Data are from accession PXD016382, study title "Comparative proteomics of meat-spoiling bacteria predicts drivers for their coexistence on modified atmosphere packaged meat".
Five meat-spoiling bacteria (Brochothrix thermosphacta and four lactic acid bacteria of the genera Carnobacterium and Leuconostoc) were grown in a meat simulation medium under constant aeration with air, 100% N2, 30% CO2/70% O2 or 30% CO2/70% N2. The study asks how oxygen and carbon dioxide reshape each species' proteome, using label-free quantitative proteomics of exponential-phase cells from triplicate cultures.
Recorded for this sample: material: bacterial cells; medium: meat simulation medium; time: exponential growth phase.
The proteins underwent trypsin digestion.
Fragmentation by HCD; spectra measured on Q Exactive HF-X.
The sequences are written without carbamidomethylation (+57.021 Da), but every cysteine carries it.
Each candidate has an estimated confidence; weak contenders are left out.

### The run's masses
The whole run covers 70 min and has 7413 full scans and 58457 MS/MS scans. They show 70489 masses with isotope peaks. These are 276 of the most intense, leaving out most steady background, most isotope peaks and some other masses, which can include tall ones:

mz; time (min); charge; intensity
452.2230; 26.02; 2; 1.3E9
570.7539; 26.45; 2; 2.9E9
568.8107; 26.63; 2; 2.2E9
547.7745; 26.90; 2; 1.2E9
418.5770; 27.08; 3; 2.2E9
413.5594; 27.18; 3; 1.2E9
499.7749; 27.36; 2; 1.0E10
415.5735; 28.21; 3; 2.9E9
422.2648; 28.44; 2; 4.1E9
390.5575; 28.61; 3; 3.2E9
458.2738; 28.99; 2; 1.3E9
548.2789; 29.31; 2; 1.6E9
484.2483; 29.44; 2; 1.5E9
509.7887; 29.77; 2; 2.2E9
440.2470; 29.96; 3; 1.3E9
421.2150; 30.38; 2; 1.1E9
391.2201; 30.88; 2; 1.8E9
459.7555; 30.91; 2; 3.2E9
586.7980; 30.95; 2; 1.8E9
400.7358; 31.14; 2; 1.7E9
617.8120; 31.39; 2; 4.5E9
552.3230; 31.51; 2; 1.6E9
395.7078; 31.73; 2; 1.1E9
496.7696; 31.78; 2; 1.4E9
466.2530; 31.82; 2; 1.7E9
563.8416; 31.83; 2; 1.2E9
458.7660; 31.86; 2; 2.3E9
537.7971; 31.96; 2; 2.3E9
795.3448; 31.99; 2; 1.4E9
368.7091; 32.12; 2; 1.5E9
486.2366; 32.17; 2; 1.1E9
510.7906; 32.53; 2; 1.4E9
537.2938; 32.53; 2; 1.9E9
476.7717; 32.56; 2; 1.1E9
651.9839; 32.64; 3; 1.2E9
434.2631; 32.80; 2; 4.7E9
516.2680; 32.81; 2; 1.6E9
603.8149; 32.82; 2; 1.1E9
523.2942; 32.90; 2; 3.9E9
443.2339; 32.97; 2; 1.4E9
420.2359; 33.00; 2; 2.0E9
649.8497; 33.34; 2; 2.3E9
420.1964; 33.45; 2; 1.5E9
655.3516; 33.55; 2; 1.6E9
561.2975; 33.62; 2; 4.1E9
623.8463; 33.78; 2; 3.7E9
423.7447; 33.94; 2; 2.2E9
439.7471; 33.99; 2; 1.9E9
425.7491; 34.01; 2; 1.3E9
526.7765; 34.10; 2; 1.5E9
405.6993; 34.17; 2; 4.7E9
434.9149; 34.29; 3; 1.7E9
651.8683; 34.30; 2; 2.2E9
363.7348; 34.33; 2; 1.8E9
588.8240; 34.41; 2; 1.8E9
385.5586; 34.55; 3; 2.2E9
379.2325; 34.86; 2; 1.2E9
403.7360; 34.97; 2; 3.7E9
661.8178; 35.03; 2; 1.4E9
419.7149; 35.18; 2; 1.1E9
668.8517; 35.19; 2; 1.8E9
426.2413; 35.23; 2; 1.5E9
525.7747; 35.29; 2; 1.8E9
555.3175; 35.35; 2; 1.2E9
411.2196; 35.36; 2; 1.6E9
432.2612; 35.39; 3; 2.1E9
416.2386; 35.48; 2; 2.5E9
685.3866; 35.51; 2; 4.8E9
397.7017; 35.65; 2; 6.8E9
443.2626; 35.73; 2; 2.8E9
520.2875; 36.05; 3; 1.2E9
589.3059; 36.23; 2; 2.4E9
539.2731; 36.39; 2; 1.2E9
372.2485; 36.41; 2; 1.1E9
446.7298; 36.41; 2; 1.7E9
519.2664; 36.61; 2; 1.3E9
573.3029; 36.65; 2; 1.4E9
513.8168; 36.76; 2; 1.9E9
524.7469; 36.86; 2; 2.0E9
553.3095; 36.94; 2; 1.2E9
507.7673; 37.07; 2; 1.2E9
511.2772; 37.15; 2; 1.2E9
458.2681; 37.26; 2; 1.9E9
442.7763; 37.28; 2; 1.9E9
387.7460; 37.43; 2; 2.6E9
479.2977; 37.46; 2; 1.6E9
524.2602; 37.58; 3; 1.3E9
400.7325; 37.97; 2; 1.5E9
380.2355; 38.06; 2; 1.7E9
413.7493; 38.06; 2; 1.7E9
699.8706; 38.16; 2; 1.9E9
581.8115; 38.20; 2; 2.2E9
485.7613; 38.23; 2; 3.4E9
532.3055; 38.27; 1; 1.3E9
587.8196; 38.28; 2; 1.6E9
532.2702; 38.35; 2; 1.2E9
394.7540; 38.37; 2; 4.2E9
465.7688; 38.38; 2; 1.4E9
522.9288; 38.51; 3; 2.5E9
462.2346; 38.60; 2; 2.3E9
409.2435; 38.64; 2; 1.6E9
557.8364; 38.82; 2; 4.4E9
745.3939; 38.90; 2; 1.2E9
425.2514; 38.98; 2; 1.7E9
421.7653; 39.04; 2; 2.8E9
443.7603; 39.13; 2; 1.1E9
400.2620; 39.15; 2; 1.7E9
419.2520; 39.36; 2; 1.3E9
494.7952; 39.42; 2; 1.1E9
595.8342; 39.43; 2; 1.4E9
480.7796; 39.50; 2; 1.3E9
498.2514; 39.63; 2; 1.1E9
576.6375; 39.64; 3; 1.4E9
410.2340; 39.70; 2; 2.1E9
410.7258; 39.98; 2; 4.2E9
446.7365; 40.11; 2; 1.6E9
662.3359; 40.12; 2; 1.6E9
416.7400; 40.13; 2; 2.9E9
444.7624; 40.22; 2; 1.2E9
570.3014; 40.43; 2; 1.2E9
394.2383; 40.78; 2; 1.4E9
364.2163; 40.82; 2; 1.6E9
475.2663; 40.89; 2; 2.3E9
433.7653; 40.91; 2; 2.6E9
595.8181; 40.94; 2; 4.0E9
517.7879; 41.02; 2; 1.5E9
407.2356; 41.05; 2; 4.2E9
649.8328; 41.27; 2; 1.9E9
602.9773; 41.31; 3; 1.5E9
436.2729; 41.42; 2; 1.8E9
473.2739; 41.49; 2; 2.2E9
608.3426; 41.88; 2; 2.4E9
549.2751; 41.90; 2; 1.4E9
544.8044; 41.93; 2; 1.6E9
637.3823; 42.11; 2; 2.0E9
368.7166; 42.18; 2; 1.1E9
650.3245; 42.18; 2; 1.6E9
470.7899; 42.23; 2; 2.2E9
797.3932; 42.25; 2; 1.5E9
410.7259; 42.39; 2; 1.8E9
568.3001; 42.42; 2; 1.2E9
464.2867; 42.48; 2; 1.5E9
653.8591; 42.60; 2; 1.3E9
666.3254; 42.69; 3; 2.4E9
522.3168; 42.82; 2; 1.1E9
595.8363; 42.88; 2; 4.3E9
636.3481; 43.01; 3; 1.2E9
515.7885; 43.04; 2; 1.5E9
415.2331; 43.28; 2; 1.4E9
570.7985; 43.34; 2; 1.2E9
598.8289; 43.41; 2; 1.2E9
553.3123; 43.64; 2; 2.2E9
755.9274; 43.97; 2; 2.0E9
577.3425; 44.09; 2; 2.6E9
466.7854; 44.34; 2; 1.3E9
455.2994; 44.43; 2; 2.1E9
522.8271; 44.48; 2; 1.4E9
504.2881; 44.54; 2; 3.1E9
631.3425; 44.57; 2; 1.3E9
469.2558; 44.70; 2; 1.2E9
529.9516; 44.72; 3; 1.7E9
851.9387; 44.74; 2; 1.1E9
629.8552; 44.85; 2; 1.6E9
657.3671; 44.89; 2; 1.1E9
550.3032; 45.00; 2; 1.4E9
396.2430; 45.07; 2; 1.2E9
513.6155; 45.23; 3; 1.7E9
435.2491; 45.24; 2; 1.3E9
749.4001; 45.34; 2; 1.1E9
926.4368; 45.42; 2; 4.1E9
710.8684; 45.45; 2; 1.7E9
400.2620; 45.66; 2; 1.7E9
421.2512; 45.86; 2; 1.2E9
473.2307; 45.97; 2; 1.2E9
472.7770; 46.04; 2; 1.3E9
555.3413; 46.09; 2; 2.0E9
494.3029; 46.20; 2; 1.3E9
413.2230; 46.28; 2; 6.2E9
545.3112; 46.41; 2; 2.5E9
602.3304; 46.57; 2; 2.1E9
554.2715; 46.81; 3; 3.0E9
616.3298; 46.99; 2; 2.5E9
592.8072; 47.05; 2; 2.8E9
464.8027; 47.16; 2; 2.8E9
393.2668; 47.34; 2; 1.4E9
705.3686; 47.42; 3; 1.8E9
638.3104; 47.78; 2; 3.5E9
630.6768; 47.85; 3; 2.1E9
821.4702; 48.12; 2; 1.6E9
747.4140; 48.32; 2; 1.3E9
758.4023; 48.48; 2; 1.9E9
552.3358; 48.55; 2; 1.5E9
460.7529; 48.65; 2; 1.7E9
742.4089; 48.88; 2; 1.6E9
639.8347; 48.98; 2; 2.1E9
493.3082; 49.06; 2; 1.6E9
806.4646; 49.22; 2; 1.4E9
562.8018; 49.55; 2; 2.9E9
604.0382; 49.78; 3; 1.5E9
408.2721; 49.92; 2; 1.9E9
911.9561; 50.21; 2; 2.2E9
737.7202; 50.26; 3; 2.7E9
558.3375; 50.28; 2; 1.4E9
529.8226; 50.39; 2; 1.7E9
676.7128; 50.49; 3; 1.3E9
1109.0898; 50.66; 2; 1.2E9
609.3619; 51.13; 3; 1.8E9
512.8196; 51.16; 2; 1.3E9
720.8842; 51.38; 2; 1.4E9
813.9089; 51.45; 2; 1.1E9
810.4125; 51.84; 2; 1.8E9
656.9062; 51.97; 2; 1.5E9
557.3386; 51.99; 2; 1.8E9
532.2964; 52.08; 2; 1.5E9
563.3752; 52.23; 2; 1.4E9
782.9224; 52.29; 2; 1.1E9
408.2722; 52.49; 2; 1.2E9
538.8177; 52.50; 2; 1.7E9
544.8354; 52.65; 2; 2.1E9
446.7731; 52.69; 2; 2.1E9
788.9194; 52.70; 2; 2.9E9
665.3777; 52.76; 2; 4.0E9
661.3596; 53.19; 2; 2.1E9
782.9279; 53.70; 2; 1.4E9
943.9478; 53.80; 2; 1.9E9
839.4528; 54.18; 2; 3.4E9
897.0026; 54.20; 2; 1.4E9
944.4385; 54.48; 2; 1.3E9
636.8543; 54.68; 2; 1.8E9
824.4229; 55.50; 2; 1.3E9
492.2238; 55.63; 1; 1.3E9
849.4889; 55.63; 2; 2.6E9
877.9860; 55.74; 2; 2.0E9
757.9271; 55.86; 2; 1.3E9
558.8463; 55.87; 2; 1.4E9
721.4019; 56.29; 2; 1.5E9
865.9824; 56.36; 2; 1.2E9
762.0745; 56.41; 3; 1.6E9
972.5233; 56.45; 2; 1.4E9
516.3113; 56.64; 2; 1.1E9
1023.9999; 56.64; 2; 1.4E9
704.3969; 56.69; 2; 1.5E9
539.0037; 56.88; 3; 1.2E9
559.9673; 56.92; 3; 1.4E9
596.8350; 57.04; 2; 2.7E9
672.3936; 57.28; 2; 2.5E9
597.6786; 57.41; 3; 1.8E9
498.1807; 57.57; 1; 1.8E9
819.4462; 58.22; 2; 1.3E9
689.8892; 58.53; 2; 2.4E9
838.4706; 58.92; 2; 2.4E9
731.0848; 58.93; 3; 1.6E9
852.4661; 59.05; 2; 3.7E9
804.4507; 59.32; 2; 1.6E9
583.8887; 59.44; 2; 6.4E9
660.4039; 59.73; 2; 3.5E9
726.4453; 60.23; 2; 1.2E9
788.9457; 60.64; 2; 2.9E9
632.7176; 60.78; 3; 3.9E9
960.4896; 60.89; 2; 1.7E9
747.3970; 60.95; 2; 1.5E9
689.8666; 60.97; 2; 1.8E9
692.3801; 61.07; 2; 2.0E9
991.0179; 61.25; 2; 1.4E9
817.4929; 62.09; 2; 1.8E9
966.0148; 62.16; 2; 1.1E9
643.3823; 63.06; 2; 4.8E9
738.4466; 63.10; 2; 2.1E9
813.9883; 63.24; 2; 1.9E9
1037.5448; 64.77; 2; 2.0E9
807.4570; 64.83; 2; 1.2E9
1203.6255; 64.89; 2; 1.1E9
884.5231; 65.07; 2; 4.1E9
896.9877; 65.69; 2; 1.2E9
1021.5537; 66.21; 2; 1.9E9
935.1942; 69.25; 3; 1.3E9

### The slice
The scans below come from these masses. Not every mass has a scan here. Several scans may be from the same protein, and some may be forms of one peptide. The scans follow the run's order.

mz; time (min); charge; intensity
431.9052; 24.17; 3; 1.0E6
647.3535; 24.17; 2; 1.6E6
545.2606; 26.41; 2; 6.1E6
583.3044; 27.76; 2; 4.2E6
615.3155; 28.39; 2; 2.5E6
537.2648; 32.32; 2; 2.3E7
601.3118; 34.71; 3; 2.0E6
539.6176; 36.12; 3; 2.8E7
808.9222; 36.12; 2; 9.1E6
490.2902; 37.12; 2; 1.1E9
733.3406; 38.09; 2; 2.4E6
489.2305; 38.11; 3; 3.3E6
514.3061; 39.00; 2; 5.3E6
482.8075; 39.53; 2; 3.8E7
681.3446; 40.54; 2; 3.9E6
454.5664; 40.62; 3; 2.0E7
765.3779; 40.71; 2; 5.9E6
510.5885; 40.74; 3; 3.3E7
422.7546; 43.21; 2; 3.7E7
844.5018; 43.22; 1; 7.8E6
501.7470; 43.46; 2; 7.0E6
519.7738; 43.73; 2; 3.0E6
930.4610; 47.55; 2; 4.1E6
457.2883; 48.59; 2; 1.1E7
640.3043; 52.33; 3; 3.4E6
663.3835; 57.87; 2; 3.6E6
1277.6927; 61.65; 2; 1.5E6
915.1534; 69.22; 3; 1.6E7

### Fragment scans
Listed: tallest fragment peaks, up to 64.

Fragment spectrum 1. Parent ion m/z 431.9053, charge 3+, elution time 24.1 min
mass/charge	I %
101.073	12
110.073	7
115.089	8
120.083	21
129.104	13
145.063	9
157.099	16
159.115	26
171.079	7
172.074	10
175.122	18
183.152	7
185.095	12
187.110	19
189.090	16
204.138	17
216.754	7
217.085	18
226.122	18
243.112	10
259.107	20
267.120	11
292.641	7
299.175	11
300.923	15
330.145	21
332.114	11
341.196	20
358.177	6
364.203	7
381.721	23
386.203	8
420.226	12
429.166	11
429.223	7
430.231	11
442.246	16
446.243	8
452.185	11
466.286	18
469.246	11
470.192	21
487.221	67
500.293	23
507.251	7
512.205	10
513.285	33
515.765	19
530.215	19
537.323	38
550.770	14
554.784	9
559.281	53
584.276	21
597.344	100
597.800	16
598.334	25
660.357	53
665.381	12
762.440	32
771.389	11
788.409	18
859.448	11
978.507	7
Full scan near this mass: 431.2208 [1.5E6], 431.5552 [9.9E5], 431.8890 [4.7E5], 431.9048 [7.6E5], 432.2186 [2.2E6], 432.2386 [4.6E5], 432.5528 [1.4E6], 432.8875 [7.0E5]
What each peak is: 500.293 = y4, 597.344 = y5, 299.175 = y5^2, 487.221 = b4, 584.276 = b5, 292.641 = b5^2, 129.104 = y1-18, 226.122 = b2-18, 171.079 = b3-18^2, 470.192 = b4-17, 101.073 = imm Q
Candidate: KDDQPLPPQQK - strong, 90%

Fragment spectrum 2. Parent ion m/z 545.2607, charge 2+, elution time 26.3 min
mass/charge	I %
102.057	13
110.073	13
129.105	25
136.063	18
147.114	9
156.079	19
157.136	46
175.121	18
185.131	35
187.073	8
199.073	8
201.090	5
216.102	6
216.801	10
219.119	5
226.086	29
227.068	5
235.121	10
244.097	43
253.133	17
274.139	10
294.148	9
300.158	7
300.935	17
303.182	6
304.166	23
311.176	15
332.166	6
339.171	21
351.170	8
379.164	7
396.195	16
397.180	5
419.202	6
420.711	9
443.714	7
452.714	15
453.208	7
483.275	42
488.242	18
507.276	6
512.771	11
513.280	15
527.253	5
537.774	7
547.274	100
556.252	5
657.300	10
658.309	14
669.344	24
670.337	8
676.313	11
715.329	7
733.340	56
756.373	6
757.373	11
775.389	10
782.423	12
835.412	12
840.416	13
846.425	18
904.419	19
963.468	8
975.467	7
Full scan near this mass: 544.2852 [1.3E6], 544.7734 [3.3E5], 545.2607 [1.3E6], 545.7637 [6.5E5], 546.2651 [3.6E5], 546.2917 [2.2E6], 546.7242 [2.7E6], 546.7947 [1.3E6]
What each peak is: 175.121 = y1, 303.182 = y2, 547.274 = y4, 274.139 = y4^2, 676.313 = y5, 733.340 = y6, 846.425 = y7, 244.097 = b2, 483.275 = y4-64, 658.309 = y5-18, 669.344 = y6-64, 715.329 = y6-18, 782.423 = y7-64, 226.086 = b2-18, 227.068 = b2-17, 339.171 = b3-18, 396.195 = b4-18, 397.180 = b4-17, 102.057 = a1, 216.102 = a2, 300.158 = internal-LGE
Candidate: ENLGEPM[Oxidation]QR - very strong, 99%

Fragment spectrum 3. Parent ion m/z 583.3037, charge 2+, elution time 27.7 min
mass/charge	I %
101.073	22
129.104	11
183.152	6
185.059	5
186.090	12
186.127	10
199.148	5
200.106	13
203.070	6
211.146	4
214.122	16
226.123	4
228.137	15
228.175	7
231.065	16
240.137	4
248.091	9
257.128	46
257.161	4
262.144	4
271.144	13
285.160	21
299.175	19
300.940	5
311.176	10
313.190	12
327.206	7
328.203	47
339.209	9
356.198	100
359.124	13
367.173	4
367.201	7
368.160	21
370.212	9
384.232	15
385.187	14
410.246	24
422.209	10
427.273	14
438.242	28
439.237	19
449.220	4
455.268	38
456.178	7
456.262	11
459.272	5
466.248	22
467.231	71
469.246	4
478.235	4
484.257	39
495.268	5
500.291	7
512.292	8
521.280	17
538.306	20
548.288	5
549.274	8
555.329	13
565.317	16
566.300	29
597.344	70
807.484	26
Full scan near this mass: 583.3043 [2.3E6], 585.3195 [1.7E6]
Relative to scan 1, the neutral mass is about 128.10 Da lighter. Recurring here: that scan's y4, y5 and y5^2. Moved by the same mass: scan 1's b4 to 359.124 (b3 here), b5 to 456.178 (b4 here).
What each peak is: 500.291 = y4, 597.344 = y5, 299.175 = y5^2, 807.484 = y7, 231.065 = b2, 359.124 = b3, 456.178 = b4, 129.104 = y1-18, 203.070 = a2, 101.073 = imm Q
Candidate: DDQPLPPQQK - very strong, 99%

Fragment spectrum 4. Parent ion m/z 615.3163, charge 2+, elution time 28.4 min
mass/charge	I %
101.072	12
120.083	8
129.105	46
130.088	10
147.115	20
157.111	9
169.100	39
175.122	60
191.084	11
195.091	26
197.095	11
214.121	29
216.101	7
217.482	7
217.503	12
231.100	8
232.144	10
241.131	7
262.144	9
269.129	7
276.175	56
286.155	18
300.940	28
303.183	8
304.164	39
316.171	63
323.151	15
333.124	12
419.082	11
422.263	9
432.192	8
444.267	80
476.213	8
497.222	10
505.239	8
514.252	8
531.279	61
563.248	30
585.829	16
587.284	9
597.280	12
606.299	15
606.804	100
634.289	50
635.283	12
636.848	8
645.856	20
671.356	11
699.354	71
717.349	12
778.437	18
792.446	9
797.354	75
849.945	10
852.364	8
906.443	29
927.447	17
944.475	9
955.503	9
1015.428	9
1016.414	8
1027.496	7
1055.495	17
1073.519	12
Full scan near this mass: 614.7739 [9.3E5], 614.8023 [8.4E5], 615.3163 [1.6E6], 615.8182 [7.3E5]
What each peak is: 175.122 = y1, 303.183 = y2, 531.279 = y4, 717.349 = y6, 944.475 = y8, 1073.519 = y9, 286.155 = b2, 699.354 = b6, 927.447 = b8, 1055.495 = b9, 157.111 = y1-18, 514.252 = y4-17, 269.129 = b2-17, 671.356 = a6, 606.804 = prec-17^2, 101.072 = imm Q
Candidate: RENLGEPMQR - very strong, 99%

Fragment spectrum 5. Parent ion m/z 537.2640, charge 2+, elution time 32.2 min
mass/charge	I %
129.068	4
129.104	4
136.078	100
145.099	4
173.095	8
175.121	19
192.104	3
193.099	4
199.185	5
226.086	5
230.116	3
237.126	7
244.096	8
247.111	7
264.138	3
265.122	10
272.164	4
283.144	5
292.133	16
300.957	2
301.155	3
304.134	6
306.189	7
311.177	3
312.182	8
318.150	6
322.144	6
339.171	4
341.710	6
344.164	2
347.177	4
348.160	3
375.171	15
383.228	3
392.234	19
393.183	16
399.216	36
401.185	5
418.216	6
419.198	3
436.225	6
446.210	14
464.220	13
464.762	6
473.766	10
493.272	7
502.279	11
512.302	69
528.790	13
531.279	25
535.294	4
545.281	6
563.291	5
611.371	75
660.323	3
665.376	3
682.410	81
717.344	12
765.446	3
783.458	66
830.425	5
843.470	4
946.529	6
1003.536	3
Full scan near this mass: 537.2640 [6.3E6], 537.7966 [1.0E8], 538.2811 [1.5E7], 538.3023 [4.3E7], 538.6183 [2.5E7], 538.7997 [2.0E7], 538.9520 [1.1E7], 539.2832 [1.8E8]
Relative to scan 2, this peptide measures about 15.99 Da lighter. Recurring here: scan 2's b2 and y1. Moved by the same mass: that scan's y4 to 531.279, y5 to 660.323, y6 to 717.344, y7 to 830.425.
What each peak is: 175.121 = y1, 531.279 = y4, 660.323 = y5, 717.344 = y6, 830.425 = y7, 244.096 = b2, 226.086 = b2-18, 339.171 = b3-18
Candidate: ENLGEPMQR - strong, 90%
Further peaks fit a co-eluting peptide: AGYTAVISHR (2+, m/z 537.80): 129.068 = b2, 292.133 = b3, 312.182 = y2, 393.183 = b4, 399.216 = y3, 464.220 = b5, 512.302 = y4, 563.291 = b6, 611.371 = y5, 682.410 = y6, 783.458 = y7, 946.529 = y8

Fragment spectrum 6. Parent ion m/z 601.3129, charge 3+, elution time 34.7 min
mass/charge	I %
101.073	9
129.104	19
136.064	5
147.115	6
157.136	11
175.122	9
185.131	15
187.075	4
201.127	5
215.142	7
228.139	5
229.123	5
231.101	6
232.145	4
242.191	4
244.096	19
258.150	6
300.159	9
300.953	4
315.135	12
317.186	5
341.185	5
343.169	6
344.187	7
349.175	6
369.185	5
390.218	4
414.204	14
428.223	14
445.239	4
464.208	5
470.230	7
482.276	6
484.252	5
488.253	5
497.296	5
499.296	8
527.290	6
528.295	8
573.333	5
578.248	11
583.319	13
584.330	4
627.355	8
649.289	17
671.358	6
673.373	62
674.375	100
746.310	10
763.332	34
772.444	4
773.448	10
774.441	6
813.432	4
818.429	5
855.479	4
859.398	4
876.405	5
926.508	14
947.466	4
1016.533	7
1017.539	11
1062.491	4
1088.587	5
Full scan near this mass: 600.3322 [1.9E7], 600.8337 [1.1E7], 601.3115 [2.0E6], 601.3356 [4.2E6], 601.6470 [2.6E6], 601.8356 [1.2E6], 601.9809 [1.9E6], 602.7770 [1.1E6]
What each peak is: 147.115 = y1, 349.175 = y3, 464.208 = y4, 578.248 = y5, 649.289 = y6, 763.332 = y7, 876.405 = y8, 947.466 = y9, 1062.491 = y10, 242.191 = b2, 499.296 = b4, 627.355 = b5, 855.479 = b7, 926.508 = b8, 129.104 = y1-18, 746.310 = y7-17, 859.398 = y8-17, 482.276 = b4-17, 101.073 = imm Q
Candidate: LKQEQIDALNANDSDK - very strong, 99%

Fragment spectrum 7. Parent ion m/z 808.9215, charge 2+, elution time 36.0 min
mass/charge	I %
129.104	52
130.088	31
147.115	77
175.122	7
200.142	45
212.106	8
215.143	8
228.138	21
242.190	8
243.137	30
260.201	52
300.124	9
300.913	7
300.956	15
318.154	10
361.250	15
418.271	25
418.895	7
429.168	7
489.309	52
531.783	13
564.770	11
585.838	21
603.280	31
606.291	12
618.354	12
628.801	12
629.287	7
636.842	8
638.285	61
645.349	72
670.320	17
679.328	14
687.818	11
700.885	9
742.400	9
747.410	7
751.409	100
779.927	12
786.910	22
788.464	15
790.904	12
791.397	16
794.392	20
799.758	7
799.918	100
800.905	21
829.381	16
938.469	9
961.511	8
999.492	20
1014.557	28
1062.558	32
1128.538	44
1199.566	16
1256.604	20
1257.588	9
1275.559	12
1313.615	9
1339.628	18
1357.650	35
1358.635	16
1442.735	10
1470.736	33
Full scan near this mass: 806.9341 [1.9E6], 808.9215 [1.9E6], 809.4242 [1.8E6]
What each peak is: 147.115 = y1, 260.201 = y2, 361.250 = y3, 418.271 = y4, 489.309 = y5, 618.354 = y6, 788.464 = y8, 1014.557 = y10, 585.838 = y11^2, 700.885 = y13^2, 751.409 = y14^2, 603.280 = b5, 829.381 = b7, 999.492 = b9, 1128.538 = b10, 564.770 = b10^2, 1199.566 = b11, 1256.604 = b12, 628.801 = b12^2, 1357.650 = b13, 679.328 = b13^2, 1470.736 = b14, 129.104 = y1-18, 130.088 = y1-17, 242.190 = y2-18, 742.400 = y14-18^2, 300.124 = b3-18, 429.168 = b4-18, 1339.628 = b13-18, 670.320 = b13-18^2, 1442.735 = a14, 799.918 = prec-18^2, 215.143 = internal-TL, 243.137 = internal-IE
Candidate: DTTERPEGIEAGTLK - very strong, 99%

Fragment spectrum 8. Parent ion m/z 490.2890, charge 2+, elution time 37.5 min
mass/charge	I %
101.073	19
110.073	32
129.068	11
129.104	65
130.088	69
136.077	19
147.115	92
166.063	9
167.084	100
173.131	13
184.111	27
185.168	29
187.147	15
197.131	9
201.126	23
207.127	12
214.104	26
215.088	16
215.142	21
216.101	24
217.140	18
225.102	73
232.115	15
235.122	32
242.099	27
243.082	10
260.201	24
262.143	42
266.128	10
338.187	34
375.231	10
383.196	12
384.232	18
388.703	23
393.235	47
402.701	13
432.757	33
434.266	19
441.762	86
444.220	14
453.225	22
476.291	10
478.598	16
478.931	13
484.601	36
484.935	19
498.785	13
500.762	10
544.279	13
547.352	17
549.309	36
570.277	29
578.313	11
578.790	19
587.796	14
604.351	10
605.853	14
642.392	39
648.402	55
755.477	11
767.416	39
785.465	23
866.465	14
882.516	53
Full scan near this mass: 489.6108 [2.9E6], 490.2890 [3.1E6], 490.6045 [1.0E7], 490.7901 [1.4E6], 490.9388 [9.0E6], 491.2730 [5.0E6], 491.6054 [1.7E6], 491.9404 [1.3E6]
What each peak is: 147.115 = y1, 260.201 = y2, 375.231 = y3, 642.392 = y6, 755.477 = y7, 225.102 = b2, 338.187 = b3, 129.104 = y1-18, 130.088 = y1-17, 383.196 = internal-PIGD, 110.073 = imm H
Candidate: SHIPIGDLK - moderate, 75%
Further peaks fit a co-eluting peptide: QMITNPHTISSIK (3+, m/z 490.61): 434.266 = y4, 547.352 = y5, 648.402 = y6, 785.465 = y7, 882.516 = y8

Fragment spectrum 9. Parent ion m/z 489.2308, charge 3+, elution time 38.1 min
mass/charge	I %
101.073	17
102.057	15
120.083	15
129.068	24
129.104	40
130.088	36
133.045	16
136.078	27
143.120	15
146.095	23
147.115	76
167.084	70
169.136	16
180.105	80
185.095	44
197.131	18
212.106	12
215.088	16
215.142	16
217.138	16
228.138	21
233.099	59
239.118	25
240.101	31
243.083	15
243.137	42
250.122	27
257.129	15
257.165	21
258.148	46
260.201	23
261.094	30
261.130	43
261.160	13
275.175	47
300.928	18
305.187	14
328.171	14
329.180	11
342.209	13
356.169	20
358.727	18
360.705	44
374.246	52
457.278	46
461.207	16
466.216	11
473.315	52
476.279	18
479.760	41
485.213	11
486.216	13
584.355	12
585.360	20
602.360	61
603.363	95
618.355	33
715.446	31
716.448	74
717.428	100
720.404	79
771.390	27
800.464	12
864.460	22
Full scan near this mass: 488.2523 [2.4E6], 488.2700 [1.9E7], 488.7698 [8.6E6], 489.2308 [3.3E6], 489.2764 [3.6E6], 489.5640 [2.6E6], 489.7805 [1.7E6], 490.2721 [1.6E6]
What each peak is: 147.115 = y1, 771.390 = y6, 466.216 = y7^2, 130.088 = y1-17, 258.148 = y2-18, 250.122 = a2, 120.083 = imm F, 136.078 = imm Y
Candidate: NYSGLCPFHNEK - strong, 90%

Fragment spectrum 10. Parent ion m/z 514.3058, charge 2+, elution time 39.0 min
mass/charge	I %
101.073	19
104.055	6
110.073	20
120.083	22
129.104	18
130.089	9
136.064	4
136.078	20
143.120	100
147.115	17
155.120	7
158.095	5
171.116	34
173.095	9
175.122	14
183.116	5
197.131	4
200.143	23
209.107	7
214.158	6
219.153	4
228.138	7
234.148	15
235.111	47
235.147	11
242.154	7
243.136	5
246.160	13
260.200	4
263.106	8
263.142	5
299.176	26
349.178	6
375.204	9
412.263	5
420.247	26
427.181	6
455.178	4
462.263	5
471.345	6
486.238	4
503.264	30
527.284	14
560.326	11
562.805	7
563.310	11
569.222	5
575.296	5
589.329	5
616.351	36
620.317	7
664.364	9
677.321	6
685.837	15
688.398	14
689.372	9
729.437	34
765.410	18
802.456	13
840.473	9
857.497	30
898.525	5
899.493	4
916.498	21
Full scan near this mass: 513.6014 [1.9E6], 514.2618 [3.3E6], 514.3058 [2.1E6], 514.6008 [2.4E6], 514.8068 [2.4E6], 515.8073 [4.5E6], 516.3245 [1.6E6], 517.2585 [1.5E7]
What each peak is: 175.122 = y1, 246.160 = y2, 375.204 = y3, 503.264 = y4, 616.351 = y5, 729.437 = y6, 857.497 = y7, 171.116 = b2, 299.176 = b3, 412.263 = b4, 158.095 = y1-17, 486.238 = y4-17, 840.473 = y7-17, 420.247 = y7-18^2, 143.120 = a2, 200.143 = internal-VQ-28, 214.158 = internal-QL-28, 228.138 = internal-VQ, 242.154 = internal-QL, 101.073 = imm Q
Candidate: AVQLIQEAR - very strong, 99%
Further peaks fit a co-eluting peptide: AVMDAHNLETNGIR (3+, m/z 514.26): 560.326 = y5, 689.372 = y6, 802.456 = y7, 916.498 = y8

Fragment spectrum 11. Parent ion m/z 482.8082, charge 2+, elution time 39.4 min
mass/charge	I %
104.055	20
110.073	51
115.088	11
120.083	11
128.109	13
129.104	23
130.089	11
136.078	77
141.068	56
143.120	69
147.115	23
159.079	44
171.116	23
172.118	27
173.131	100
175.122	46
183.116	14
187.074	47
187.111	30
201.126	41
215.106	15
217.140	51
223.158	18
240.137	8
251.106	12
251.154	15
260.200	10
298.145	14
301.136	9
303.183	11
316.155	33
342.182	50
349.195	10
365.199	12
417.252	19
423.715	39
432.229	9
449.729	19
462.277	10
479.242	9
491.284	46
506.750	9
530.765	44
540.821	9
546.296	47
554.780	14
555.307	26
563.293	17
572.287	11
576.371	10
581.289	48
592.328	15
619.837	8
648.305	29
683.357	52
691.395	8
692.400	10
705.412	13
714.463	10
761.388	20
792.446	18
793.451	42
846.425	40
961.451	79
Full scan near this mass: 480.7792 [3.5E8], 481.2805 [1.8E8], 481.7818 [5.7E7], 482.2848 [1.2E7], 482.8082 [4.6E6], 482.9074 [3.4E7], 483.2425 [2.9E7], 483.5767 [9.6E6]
What each peak is: 147.115 = y1, 260.200 = y2, 714.463 = y6, 251.154 = b2, 365.199 = b3, 479.242 = b4, 592.328 = b5, 705.412 = b6, 129.104 = y1-18, 130.089 = y1-17, 223.158 = a2, 110.073 = imm H
Candidate: HINNLLLK - strong, 90%
Further peaks fit a co-eluting peptide: ADVTVDYHEIER (3+, m/z 482.91): 175.122 = y1, 187.074 = b2, 417.252 = y3, 546.296 = y4, 683.357 = y5, 846.425 = y6, 961.451 = y7

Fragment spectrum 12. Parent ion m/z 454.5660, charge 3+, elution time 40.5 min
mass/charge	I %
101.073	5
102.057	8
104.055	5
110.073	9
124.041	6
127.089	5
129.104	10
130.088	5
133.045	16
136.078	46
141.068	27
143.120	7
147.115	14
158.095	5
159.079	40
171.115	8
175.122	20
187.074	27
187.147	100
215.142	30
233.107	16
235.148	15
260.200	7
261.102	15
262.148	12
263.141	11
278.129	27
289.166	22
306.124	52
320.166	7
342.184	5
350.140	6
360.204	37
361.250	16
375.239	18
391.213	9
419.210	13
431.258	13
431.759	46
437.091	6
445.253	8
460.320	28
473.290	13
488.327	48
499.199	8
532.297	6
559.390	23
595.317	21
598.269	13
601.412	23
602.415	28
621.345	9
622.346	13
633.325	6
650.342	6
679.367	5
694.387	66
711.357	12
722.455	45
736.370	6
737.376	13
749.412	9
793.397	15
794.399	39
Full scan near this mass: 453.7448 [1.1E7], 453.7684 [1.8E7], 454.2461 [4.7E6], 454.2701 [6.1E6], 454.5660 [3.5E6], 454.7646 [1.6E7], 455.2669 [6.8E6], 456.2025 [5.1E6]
What each peak is: 175.122 = y1, 289.166 = y3, 360.204 = y4, 473.290 = y5, 633.325 = y6, 158.095 = y1-17, 499.199 = b4-18, 598.269 = b5-18, 711.357 = b6-18, 102.057 = a1, 110.073 = imm H, 133.045 = imm C(cam), 136.078 = imm Y
Candidate: ESYHVICLAGGR - strong, 90%

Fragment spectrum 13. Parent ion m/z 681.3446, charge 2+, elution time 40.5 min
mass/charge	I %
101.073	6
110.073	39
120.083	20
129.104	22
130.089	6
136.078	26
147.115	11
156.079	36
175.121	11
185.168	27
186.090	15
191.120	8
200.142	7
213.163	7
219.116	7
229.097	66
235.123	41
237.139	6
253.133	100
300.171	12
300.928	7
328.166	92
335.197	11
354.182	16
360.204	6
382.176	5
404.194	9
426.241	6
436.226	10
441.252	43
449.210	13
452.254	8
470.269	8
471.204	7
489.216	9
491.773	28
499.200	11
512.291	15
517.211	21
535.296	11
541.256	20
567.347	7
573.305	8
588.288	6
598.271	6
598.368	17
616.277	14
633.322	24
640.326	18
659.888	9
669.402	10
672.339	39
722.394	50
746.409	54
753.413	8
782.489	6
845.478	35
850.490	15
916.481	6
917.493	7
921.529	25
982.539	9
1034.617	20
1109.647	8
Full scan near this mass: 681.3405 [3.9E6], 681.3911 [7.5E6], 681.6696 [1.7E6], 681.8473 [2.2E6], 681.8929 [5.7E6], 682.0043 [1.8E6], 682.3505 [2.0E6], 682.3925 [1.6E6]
The same neutral mass as scan 12, in a different charge state and at about the same time. The peaks in common include that scan's y1, y4 and y6.
What each peak is: 175.121 = y1, 360.204 = y4, 633.322 = y6, 746.409 = y7, 845.478 = y8, 982.539 = y9, 491.773 = y9^2, 573.305 = y10^2, 517.211 = b4, 616.277 = b5, 499.200 = b4-18, 598.271 = b5-18, 489.216 = a4, 588.288 = a5, 672.339 = prec-18^2, 186.090 = internal-AGG, 110.073 = imm H, 136.078 = imm Y
Candidate: ESYHVICLAGGR - very strong, 99%

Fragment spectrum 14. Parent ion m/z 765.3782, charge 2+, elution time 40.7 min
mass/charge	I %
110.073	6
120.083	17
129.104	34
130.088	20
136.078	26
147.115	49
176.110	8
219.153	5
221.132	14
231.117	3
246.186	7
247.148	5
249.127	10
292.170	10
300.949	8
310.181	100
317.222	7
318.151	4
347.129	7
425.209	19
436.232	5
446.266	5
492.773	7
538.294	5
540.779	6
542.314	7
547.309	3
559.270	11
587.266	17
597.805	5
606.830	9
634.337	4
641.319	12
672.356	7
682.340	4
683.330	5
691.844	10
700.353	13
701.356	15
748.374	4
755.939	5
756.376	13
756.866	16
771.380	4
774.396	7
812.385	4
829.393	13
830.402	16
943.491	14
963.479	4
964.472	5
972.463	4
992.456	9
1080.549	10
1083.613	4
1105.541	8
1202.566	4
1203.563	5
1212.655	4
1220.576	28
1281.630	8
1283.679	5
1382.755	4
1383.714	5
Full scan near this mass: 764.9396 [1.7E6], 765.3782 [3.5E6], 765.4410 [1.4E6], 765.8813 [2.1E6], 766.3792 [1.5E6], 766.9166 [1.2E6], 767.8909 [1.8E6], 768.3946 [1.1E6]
What each peak is: 147.115 = y1, 310.181 = y2, 425.209 = y3, 538.294 = y4, 701.356 = y5, 830.402 = y6, 943.491 = y7, 1080.549 = y8, 540.779 = y8^2, 597.805 = y9^2, 1281.630 = y10, 641.319 = y10^2, 691.844 = y11^2, 249.127 = b2, 587.266 = b5, 700.353 = b6, 829.393 = b7, 992.456 = b8, 1105.541 = b9, 1220.576 = b10, 129.104 = y1-18, 130.088 = y1-17, 292.170 = y2-18, 231.117 = b2-18, 318.151 = b3-18, 682.340 = b6-18, 683.330 = b6-17, 1202.566 = b10-18, 221.132 = a2, 559.270 = a5, 672.356 = a6, 964.472 = a8, 756.376 = prec-18^2, 756.866 = prec-17^2, 110.073 = imm H, 120.083 = imm F, 136.078 = imm Y, 1203.563 = b10-18 isotope
Candidate: FTSNHIEYIDYK - very strong, 99%

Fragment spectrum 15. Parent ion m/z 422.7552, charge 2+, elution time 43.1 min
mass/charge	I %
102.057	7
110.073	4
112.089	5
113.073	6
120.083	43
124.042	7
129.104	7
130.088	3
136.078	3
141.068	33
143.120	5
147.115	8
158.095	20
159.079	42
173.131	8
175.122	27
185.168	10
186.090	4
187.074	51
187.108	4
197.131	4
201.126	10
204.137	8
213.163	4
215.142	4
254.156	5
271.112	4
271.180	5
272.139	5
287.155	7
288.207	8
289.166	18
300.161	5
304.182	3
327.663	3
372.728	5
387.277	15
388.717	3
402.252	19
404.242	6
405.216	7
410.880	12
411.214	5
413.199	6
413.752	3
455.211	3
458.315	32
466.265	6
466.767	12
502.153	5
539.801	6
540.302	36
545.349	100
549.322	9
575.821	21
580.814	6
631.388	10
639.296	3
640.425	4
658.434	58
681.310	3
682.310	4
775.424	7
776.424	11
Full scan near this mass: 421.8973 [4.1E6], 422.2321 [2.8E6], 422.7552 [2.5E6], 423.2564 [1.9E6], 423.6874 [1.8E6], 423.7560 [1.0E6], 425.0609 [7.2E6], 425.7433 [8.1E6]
What each peak is: 175.122 = y1, 288.207 = y2, 387.277 = y3, 458.315 = y4, 545.349 = y5, 658.434 = y6, 187.074 = b2, 300.161 = b3, 158.095 = y1-17, 271.180 = y2-17, 640.425 = y6-18, 159.079 = a2, 413.752 = prec-18^2, 173.131 = internal-LS-28, 185.168 = internal-VL-28, 201.126 = internal-LS, 213.163 = internal-VL, 102.057 = imm E, 112.089 = imm R-17
Candidate: GELSAVLR - very strong, 99%

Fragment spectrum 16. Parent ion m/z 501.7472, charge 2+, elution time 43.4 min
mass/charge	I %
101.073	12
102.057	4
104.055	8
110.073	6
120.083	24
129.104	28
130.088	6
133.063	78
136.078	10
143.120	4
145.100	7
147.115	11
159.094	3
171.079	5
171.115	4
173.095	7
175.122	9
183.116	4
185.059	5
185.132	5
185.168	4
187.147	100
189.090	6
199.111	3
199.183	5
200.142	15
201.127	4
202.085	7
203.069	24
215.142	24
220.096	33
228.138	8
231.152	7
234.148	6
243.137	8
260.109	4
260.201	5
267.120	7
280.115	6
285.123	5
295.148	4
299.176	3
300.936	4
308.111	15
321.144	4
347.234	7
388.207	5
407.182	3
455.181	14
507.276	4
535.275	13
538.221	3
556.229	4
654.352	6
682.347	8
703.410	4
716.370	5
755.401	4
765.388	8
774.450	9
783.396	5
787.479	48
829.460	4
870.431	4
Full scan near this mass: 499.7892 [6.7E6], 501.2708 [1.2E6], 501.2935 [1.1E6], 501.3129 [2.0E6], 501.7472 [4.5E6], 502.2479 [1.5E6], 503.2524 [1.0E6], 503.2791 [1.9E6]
What each peak is: 133.063 = y1, 220.096 = y2, 321.144 = y3, 388.207 = b3, 535.275 = b4, 682.347 = b5, 783.396 = b6, 870.431 = b7, 202.085 = y2-18, 203.069 = y2-17, 765.388 = b6-18, 654.352 = a5, 755.401 = a6, 407.182 = internal-VCF, 455.181 = internal-CFF, 556.229 = internal-CFFT, 120.083 = imm F
Candidate: KVCFFTSN - very strong, 98%

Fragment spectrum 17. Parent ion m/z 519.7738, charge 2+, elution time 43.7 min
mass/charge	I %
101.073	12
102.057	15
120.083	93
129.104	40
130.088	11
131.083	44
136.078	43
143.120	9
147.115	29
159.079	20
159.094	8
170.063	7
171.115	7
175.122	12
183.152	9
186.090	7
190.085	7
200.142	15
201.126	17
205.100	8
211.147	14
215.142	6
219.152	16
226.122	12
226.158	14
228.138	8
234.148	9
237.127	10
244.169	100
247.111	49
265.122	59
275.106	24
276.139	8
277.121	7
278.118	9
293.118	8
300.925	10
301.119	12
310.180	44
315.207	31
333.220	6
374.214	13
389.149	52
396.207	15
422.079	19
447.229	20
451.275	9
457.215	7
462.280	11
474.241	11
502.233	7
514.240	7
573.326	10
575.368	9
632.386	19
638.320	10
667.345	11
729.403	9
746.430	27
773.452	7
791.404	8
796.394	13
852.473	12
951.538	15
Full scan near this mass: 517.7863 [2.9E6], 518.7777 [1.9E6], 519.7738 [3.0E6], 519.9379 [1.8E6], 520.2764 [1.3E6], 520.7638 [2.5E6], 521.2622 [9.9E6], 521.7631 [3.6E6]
What each peak is: 147.115 = y1, 244.169 = y2, 315.207 = y3, 462.280 = y4, 632.386 = y6, 746.430 = y7, 293.118 = b2, 129.104 = y1-18, 130.088 = y1-17, 226.158 = y2-18, 729.403 = y7-17, 275.106 = b2-18, 389.149 = b3-18, 502.233 = b4-18, 102.057 = a1, 265.122 = a2, 143.120 = internal-IG-28, 171.115 = internal-IG, 200.142 = internal-NI-28, 205.100 = internal-GF, 228.138 = internal-NI, 276.139 = internal-GFA, 278.118 = internal-YN, 120.083 = imm F, 136.078 = imm Y
Candidate: EYNIGFAPK - very strong, 99%

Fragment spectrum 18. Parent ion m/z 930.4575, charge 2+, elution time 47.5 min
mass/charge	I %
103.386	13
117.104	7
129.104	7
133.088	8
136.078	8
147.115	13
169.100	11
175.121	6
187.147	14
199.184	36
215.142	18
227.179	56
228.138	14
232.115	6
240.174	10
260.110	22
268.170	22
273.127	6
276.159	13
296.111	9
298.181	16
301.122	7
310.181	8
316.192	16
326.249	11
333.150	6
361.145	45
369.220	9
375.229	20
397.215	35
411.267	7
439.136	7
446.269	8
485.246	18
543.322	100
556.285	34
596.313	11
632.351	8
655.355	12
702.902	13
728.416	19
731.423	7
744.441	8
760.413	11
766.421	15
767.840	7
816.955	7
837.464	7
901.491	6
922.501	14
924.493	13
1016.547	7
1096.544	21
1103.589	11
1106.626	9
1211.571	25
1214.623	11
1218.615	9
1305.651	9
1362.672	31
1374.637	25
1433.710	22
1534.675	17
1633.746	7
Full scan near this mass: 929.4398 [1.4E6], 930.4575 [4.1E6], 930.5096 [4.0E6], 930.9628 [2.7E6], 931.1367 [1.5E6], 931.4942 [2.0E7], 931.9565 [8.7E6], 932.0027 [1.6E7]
What each peak is: 147.115 = y1, 310.181 = y2, 596.313 = y5, 766.421 = y7, 837.464 = y8, 924.493 = y9, 1096.544 = y11, 1211.571 = y12, 1374.637 = y13, 1534.675 = y14, 767.840 = y14^2, 1633.746 = y15, 227.179 = b2, 326.249 = b3, 129.104 = y1-18, 199.184 = a2, 439.136 = internal-CYD, 136.078 = imm Y
Candidate: LIVCYDGDSAGLNATYK - very strong, 99%

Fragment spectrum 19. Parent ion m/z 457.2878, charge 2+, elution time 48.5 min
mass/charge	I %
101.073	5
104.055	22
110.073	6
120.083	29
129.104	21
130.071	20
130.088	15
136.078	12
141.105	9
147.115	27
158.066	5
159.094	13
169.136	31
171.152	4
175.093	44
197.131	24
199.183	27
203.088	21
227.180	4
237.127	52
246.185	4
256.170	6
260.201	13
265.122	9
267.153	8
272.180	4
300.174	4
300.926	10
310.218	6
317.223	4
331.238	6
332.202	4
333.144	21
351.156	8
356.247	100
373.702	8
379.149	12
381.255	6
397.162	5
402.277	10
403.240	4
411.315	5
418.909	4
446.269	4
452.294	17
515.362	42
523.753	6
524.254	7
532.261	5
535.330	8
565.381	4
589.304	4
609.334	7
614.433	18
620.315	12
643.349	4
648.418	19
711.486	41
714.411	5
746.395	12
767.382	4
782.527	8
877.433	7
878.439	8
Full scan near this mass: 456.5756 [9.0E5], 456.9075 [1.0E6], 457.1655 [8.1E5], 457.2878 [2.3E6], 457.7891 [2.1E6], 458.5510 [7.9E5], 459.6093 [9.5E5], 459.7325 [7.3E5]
What each peak is: 147.115 = y1, 260.201 = y2, 331.238 = y3, 402.277 = y4, 515.362 = y5, 614.433 = y6, 711.486 = y7, 356.247 = y7^2, 782.527 = y8, 203.088 = b2, 129.104 = y1-18, 130.088 = y1-17, 175.093 = a2, 169.136 = internal-PV-28, 197.131 = internal-PV, 256.170 = internal-IAA, 310.218 = internal-PVI, 381.255 = internal-APVI, 452.294 = internal-PVIAA, 565.381 = internal-PVIAAL, 104.055 = imm M
Candidate: MAPVIAALK - very strong, 99%

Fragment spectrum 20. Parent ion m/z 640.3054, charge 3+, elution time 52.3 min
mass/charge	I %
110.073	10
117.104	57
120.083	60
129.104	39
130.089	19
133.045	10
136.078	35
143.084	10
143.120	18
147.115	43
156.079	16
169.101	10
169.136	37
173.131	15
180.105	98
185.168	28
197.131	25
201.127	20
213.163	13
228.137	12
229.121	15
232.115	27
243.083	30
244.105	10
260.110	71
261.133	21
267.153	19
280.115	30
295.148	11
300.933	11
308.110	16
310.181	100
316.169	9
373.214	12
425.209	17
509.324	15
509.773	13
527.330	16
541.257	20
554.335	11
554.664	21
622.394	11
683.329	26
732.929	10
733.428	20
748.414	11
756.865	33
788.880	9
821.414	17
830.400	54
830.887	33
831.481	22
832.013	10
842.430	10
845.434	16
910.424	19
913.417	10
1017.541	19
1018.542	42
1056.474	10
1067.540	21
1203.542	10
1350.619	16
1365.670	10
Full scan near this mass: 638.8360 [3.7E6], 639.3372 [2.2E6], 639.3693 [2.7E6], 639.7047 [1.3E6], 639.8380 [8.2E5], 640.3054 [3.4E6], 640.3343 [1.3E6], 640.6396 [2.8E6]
Relative to scan 14, this peptide measures about 389.15 Da heavier. Recurring here: that scan's y1, y2, y3 and y6.
What each peak is: 147.115 = y1, 310.181 = y2, 425.209 = y3, 830.400 = y6, 683.329 = y11^2, 756.865 = y12^2, 910.424 = y14^2, 260.110 = b2, 129.104 = y1-18, 130.089 = y1-17, 232.115 = a2, 110.073 = imm H, 120.083 = imm F, 133.045 = imm C(cam), 136.078 = imm Y
Candidate: VCFFTSN[Ammonia-loss]HIEYIDYK - moderate, 65%

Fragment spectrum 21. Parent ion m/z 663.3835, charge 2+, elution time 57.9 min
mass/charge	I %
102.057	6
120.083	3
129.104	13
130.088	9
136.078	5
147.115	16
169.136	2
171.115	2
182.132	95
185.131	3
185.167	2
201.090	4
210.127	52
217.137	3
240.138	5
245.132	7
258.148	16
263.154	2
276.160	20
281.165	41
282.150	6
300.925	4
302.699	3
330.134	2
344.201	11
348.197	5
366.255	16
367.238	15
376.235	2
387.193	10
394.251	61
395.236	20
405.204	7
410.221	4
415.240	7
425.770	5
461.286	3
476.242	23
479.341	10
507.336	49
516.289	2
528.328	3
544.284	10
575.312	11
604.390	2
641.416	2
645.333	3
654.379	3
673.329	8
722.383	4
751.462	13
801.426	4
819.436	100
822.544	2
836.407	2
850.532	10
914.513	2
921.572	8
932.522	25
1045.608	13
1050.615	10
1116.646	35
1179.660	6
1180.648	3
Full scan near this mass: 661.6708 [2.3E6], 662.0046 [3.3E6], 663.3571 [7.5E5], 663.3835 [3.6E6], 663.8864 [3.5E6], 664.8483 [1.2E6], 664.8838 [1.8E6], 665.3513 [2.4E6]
What each peak is: no ion series assigned
Candidate: no confident match

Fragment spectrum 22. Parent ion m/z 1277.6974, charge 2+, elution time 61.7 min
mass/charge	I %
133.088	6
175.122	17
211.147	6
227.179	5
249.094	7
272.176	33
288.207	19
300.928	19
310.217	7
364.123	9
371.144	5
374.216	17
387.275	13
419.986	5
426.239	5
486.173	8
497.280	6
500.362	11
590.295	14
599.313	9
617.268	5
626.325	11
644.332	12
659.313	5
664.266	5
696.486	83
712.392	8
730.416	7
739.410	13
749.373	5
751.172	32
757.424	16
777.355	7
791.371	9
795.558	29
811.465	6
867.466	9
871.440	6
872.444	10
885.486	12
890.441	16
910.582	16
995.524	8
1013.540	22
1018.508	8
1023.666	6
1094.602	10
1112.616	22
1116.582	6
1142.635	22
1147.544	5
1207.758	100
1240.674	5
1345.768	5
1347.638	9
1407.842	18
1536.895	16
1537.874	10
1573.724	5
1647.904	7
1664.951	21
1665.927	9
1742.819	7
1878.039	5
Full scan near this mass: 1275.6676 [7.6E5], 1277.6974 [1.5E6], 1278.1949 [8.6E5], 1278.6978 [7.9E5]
What each peak is: 175.122 = y1, 288.207 = y2, 387.275 = y3, 500.362 = y4, 696.486 = y6, 795.558 = y7, 910.582 = y8, 1023.666 = y9, 1207.758 = y11, 1407.842 = y13, 1536.895 = y14, 1664.951 = y15, 227.179 = b2, 374.216 = b3, 590.295 = b5, 791.371 = b8, 890.441 = b9, 1018.508 = b10, 1147.544 = b11, 1347.638 = b13, 1647.904 = y15-17, 310.217 = b3-64, 659.313 = b6-18, 1742.819 = b17-17, 249.094 = internal-M[Oxidation]T, 364.123 = internal-M[Oxidation]TD
Candidate: LIM[Oxidation]TDSGGVQEEAPSLDVPVLVLR - very strong, 99%

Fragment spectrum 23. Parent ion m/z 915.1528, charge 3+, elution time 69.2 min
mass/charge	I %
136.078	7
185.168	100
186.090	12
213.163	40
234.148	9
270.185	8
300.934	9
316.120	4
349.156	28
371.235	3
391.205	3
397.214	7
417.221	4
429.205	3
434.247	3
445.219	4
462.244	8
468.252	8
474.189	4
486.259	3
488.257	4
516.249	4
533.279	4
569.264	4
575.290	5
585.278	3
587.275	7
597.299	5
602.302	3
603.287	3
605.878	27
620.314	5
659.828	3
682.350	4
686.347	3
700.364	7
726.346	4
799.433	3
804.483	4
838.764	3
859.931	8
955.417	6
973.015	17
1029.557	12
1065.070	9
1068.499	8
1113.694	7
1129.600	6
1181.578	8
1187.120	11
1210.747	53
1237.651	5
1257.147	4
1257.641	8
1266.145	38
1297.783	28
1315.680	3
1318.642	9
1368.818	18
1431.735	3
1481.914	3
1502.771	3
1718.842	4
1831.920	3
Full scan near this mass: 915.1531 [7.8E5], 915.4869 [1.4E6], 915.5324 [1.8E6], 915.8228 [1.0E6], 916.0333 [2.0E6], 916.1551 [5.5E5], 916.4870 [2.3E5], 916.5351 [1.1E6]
What each peak is: 234.148 = y2, 397.214 = y3, 468.252 = y4, 597.299 = y5, 726.346 = y6, 955.417 = y8, 1068.499 = y9, 1181.578 = y10, 1318.642 = y11, 659.828 = y11^2, 1431.735 = y12, 1502.771 = y13, 1718.842 = y15, 859.931 = y15^2, 1831.920 = y16, 973.015 = y17^2, 1029.557 = y18^2, 1065.070 = y19^2, 1129.600 = y20^2, 1187.120 = y21^2, 1237.651 = y22^2, 1266.145 = y23^2, 1315.680 = y24^2, 213.163 = b2, 270.185 = b3, 371.235 = b4, 486.259 = b5, 686.347 = b7, 799.433 = b8, 1257.147 = y23-18^2, 1257.641 = y23-17^2, 185.168 = a2, 316.120 = internal-DEA, 429.205 = internal-DEAL, 136.078 = imm Y
Candidate: LVGTDEALILSEALHLLNDEEAYSK - very strong, 99%

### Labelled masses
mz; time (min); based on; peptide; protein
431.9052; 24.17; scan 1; KDDQPLPPQQK; DUF1456 domain-containing protein (A0A1D2LB35)
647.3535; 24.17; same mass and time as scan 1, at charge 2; KDDQPLPPQQK; DUF1456 domain-containing protein (A0A1D2LB35)
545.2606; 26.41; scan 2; ENLGEPM[Oxidation]QR; mnaA
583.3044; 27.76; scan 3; DDQPLPPQQK; DUF1456 domain-containing protein (A0A1D2LB35)
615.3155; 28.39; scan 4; RENLGEPMQR; mnaA
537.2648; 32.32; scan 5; ENLGEPMQR; mnaA
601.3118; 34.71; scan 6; LKQEQIDALNANDSDK; dnaG
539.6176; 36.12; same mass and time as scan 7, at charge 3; DTTERPEGIEAGTLK; mnaA
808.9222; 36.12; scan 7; DTTERPEGIEAGTLK; mnaA
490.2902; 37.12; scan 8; SHIPIGDLK (uncertain); dnaG, if the peptide is right
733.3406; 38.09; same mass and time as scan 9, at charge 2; NYSGLCPFHNEK; dnaG
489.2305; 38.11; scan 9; NYSGLCPFHNEK; dnaG
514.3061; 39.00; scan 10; AVQLIQEAR; dnaG
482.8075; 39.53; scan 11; HINNLLLK; DUF1456 domain-containing protein (A0A1D2LB35)
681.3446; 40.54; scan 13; ESYHVICLAGGR; Putative rhodanese-related sulfurtransferase (A0A2X0QGC3)
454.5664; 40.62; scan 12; ESYHVICLAGGR; Putative rhodanese-related sulfurtransferase (A0A2X0QGC3)
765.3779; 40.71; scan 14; FTSNHIEYIDYK; rpsR
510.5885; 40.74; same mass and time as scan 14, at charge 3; FTSNHIEYIDYK; rpsR
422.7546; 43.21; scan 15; GELSAVLR; DUF1456 domain-containing protein (A0A1D2LB35)
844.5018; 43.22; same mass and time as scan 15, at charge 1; GELSAVLR; DUF1456 domain-containing protein (A0A1D2LB35)
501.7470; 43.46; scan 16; KVCFFTSN; rpsR
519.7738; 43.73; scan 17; EYNIGFAPK; dnaG
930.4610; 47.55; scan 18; LIVCYDGDSAGLNATYK; dnaG
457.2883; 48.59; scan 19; MAPVIAALK; mnaA
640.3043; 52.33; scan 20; VCFFTSN[Ammonia-loss]HIEYIDYK (uncertain); rpsR, if the peptide is right
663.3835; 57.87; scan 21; unknown; -
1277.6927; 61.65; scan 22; LIM[Oxidation]TDSGGVQEEAPSLDVPVLVLR; mnaA
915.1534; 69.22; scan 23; LVGTDEALILSEALHLLNDEEAYSK; mnaA

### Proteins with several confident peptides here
- Scans 1, 3, 11 and 15: 4 peptides of DUF1456 domain-containing protein (BTBSAS_50117, A0A1D2LB35). These scans cover residues 81-91, 97-104 and 131-138 of its 166 residues.
- Scans 2, 4, 5, 7, 19, 22 and 23: 6 peptides of UDP-N-acetylglucosamine 2-epimerase (non-hydrolyzing) (mnaA, A0A2X0PVK8). These scans cover residues 43-51, 233-242 and 303-366 of its 402 residues.
- Scans 6, 9, 10, 17 and 18: 5 peptides of DNA primase (dnaG, A0A2X0PY11). These scans cover residues 35-46, 163-171, 313-338 and 572-587 of its 605 residues. Scan 8 may belong here too.
- Scans 14 and 16: 2 peptides of Small ribosomal subunit protein bS18 (rpsR, A0A1D2JZ32). These scans cover residues 13-28 of its 79 residues. Scan 20 may belong here too.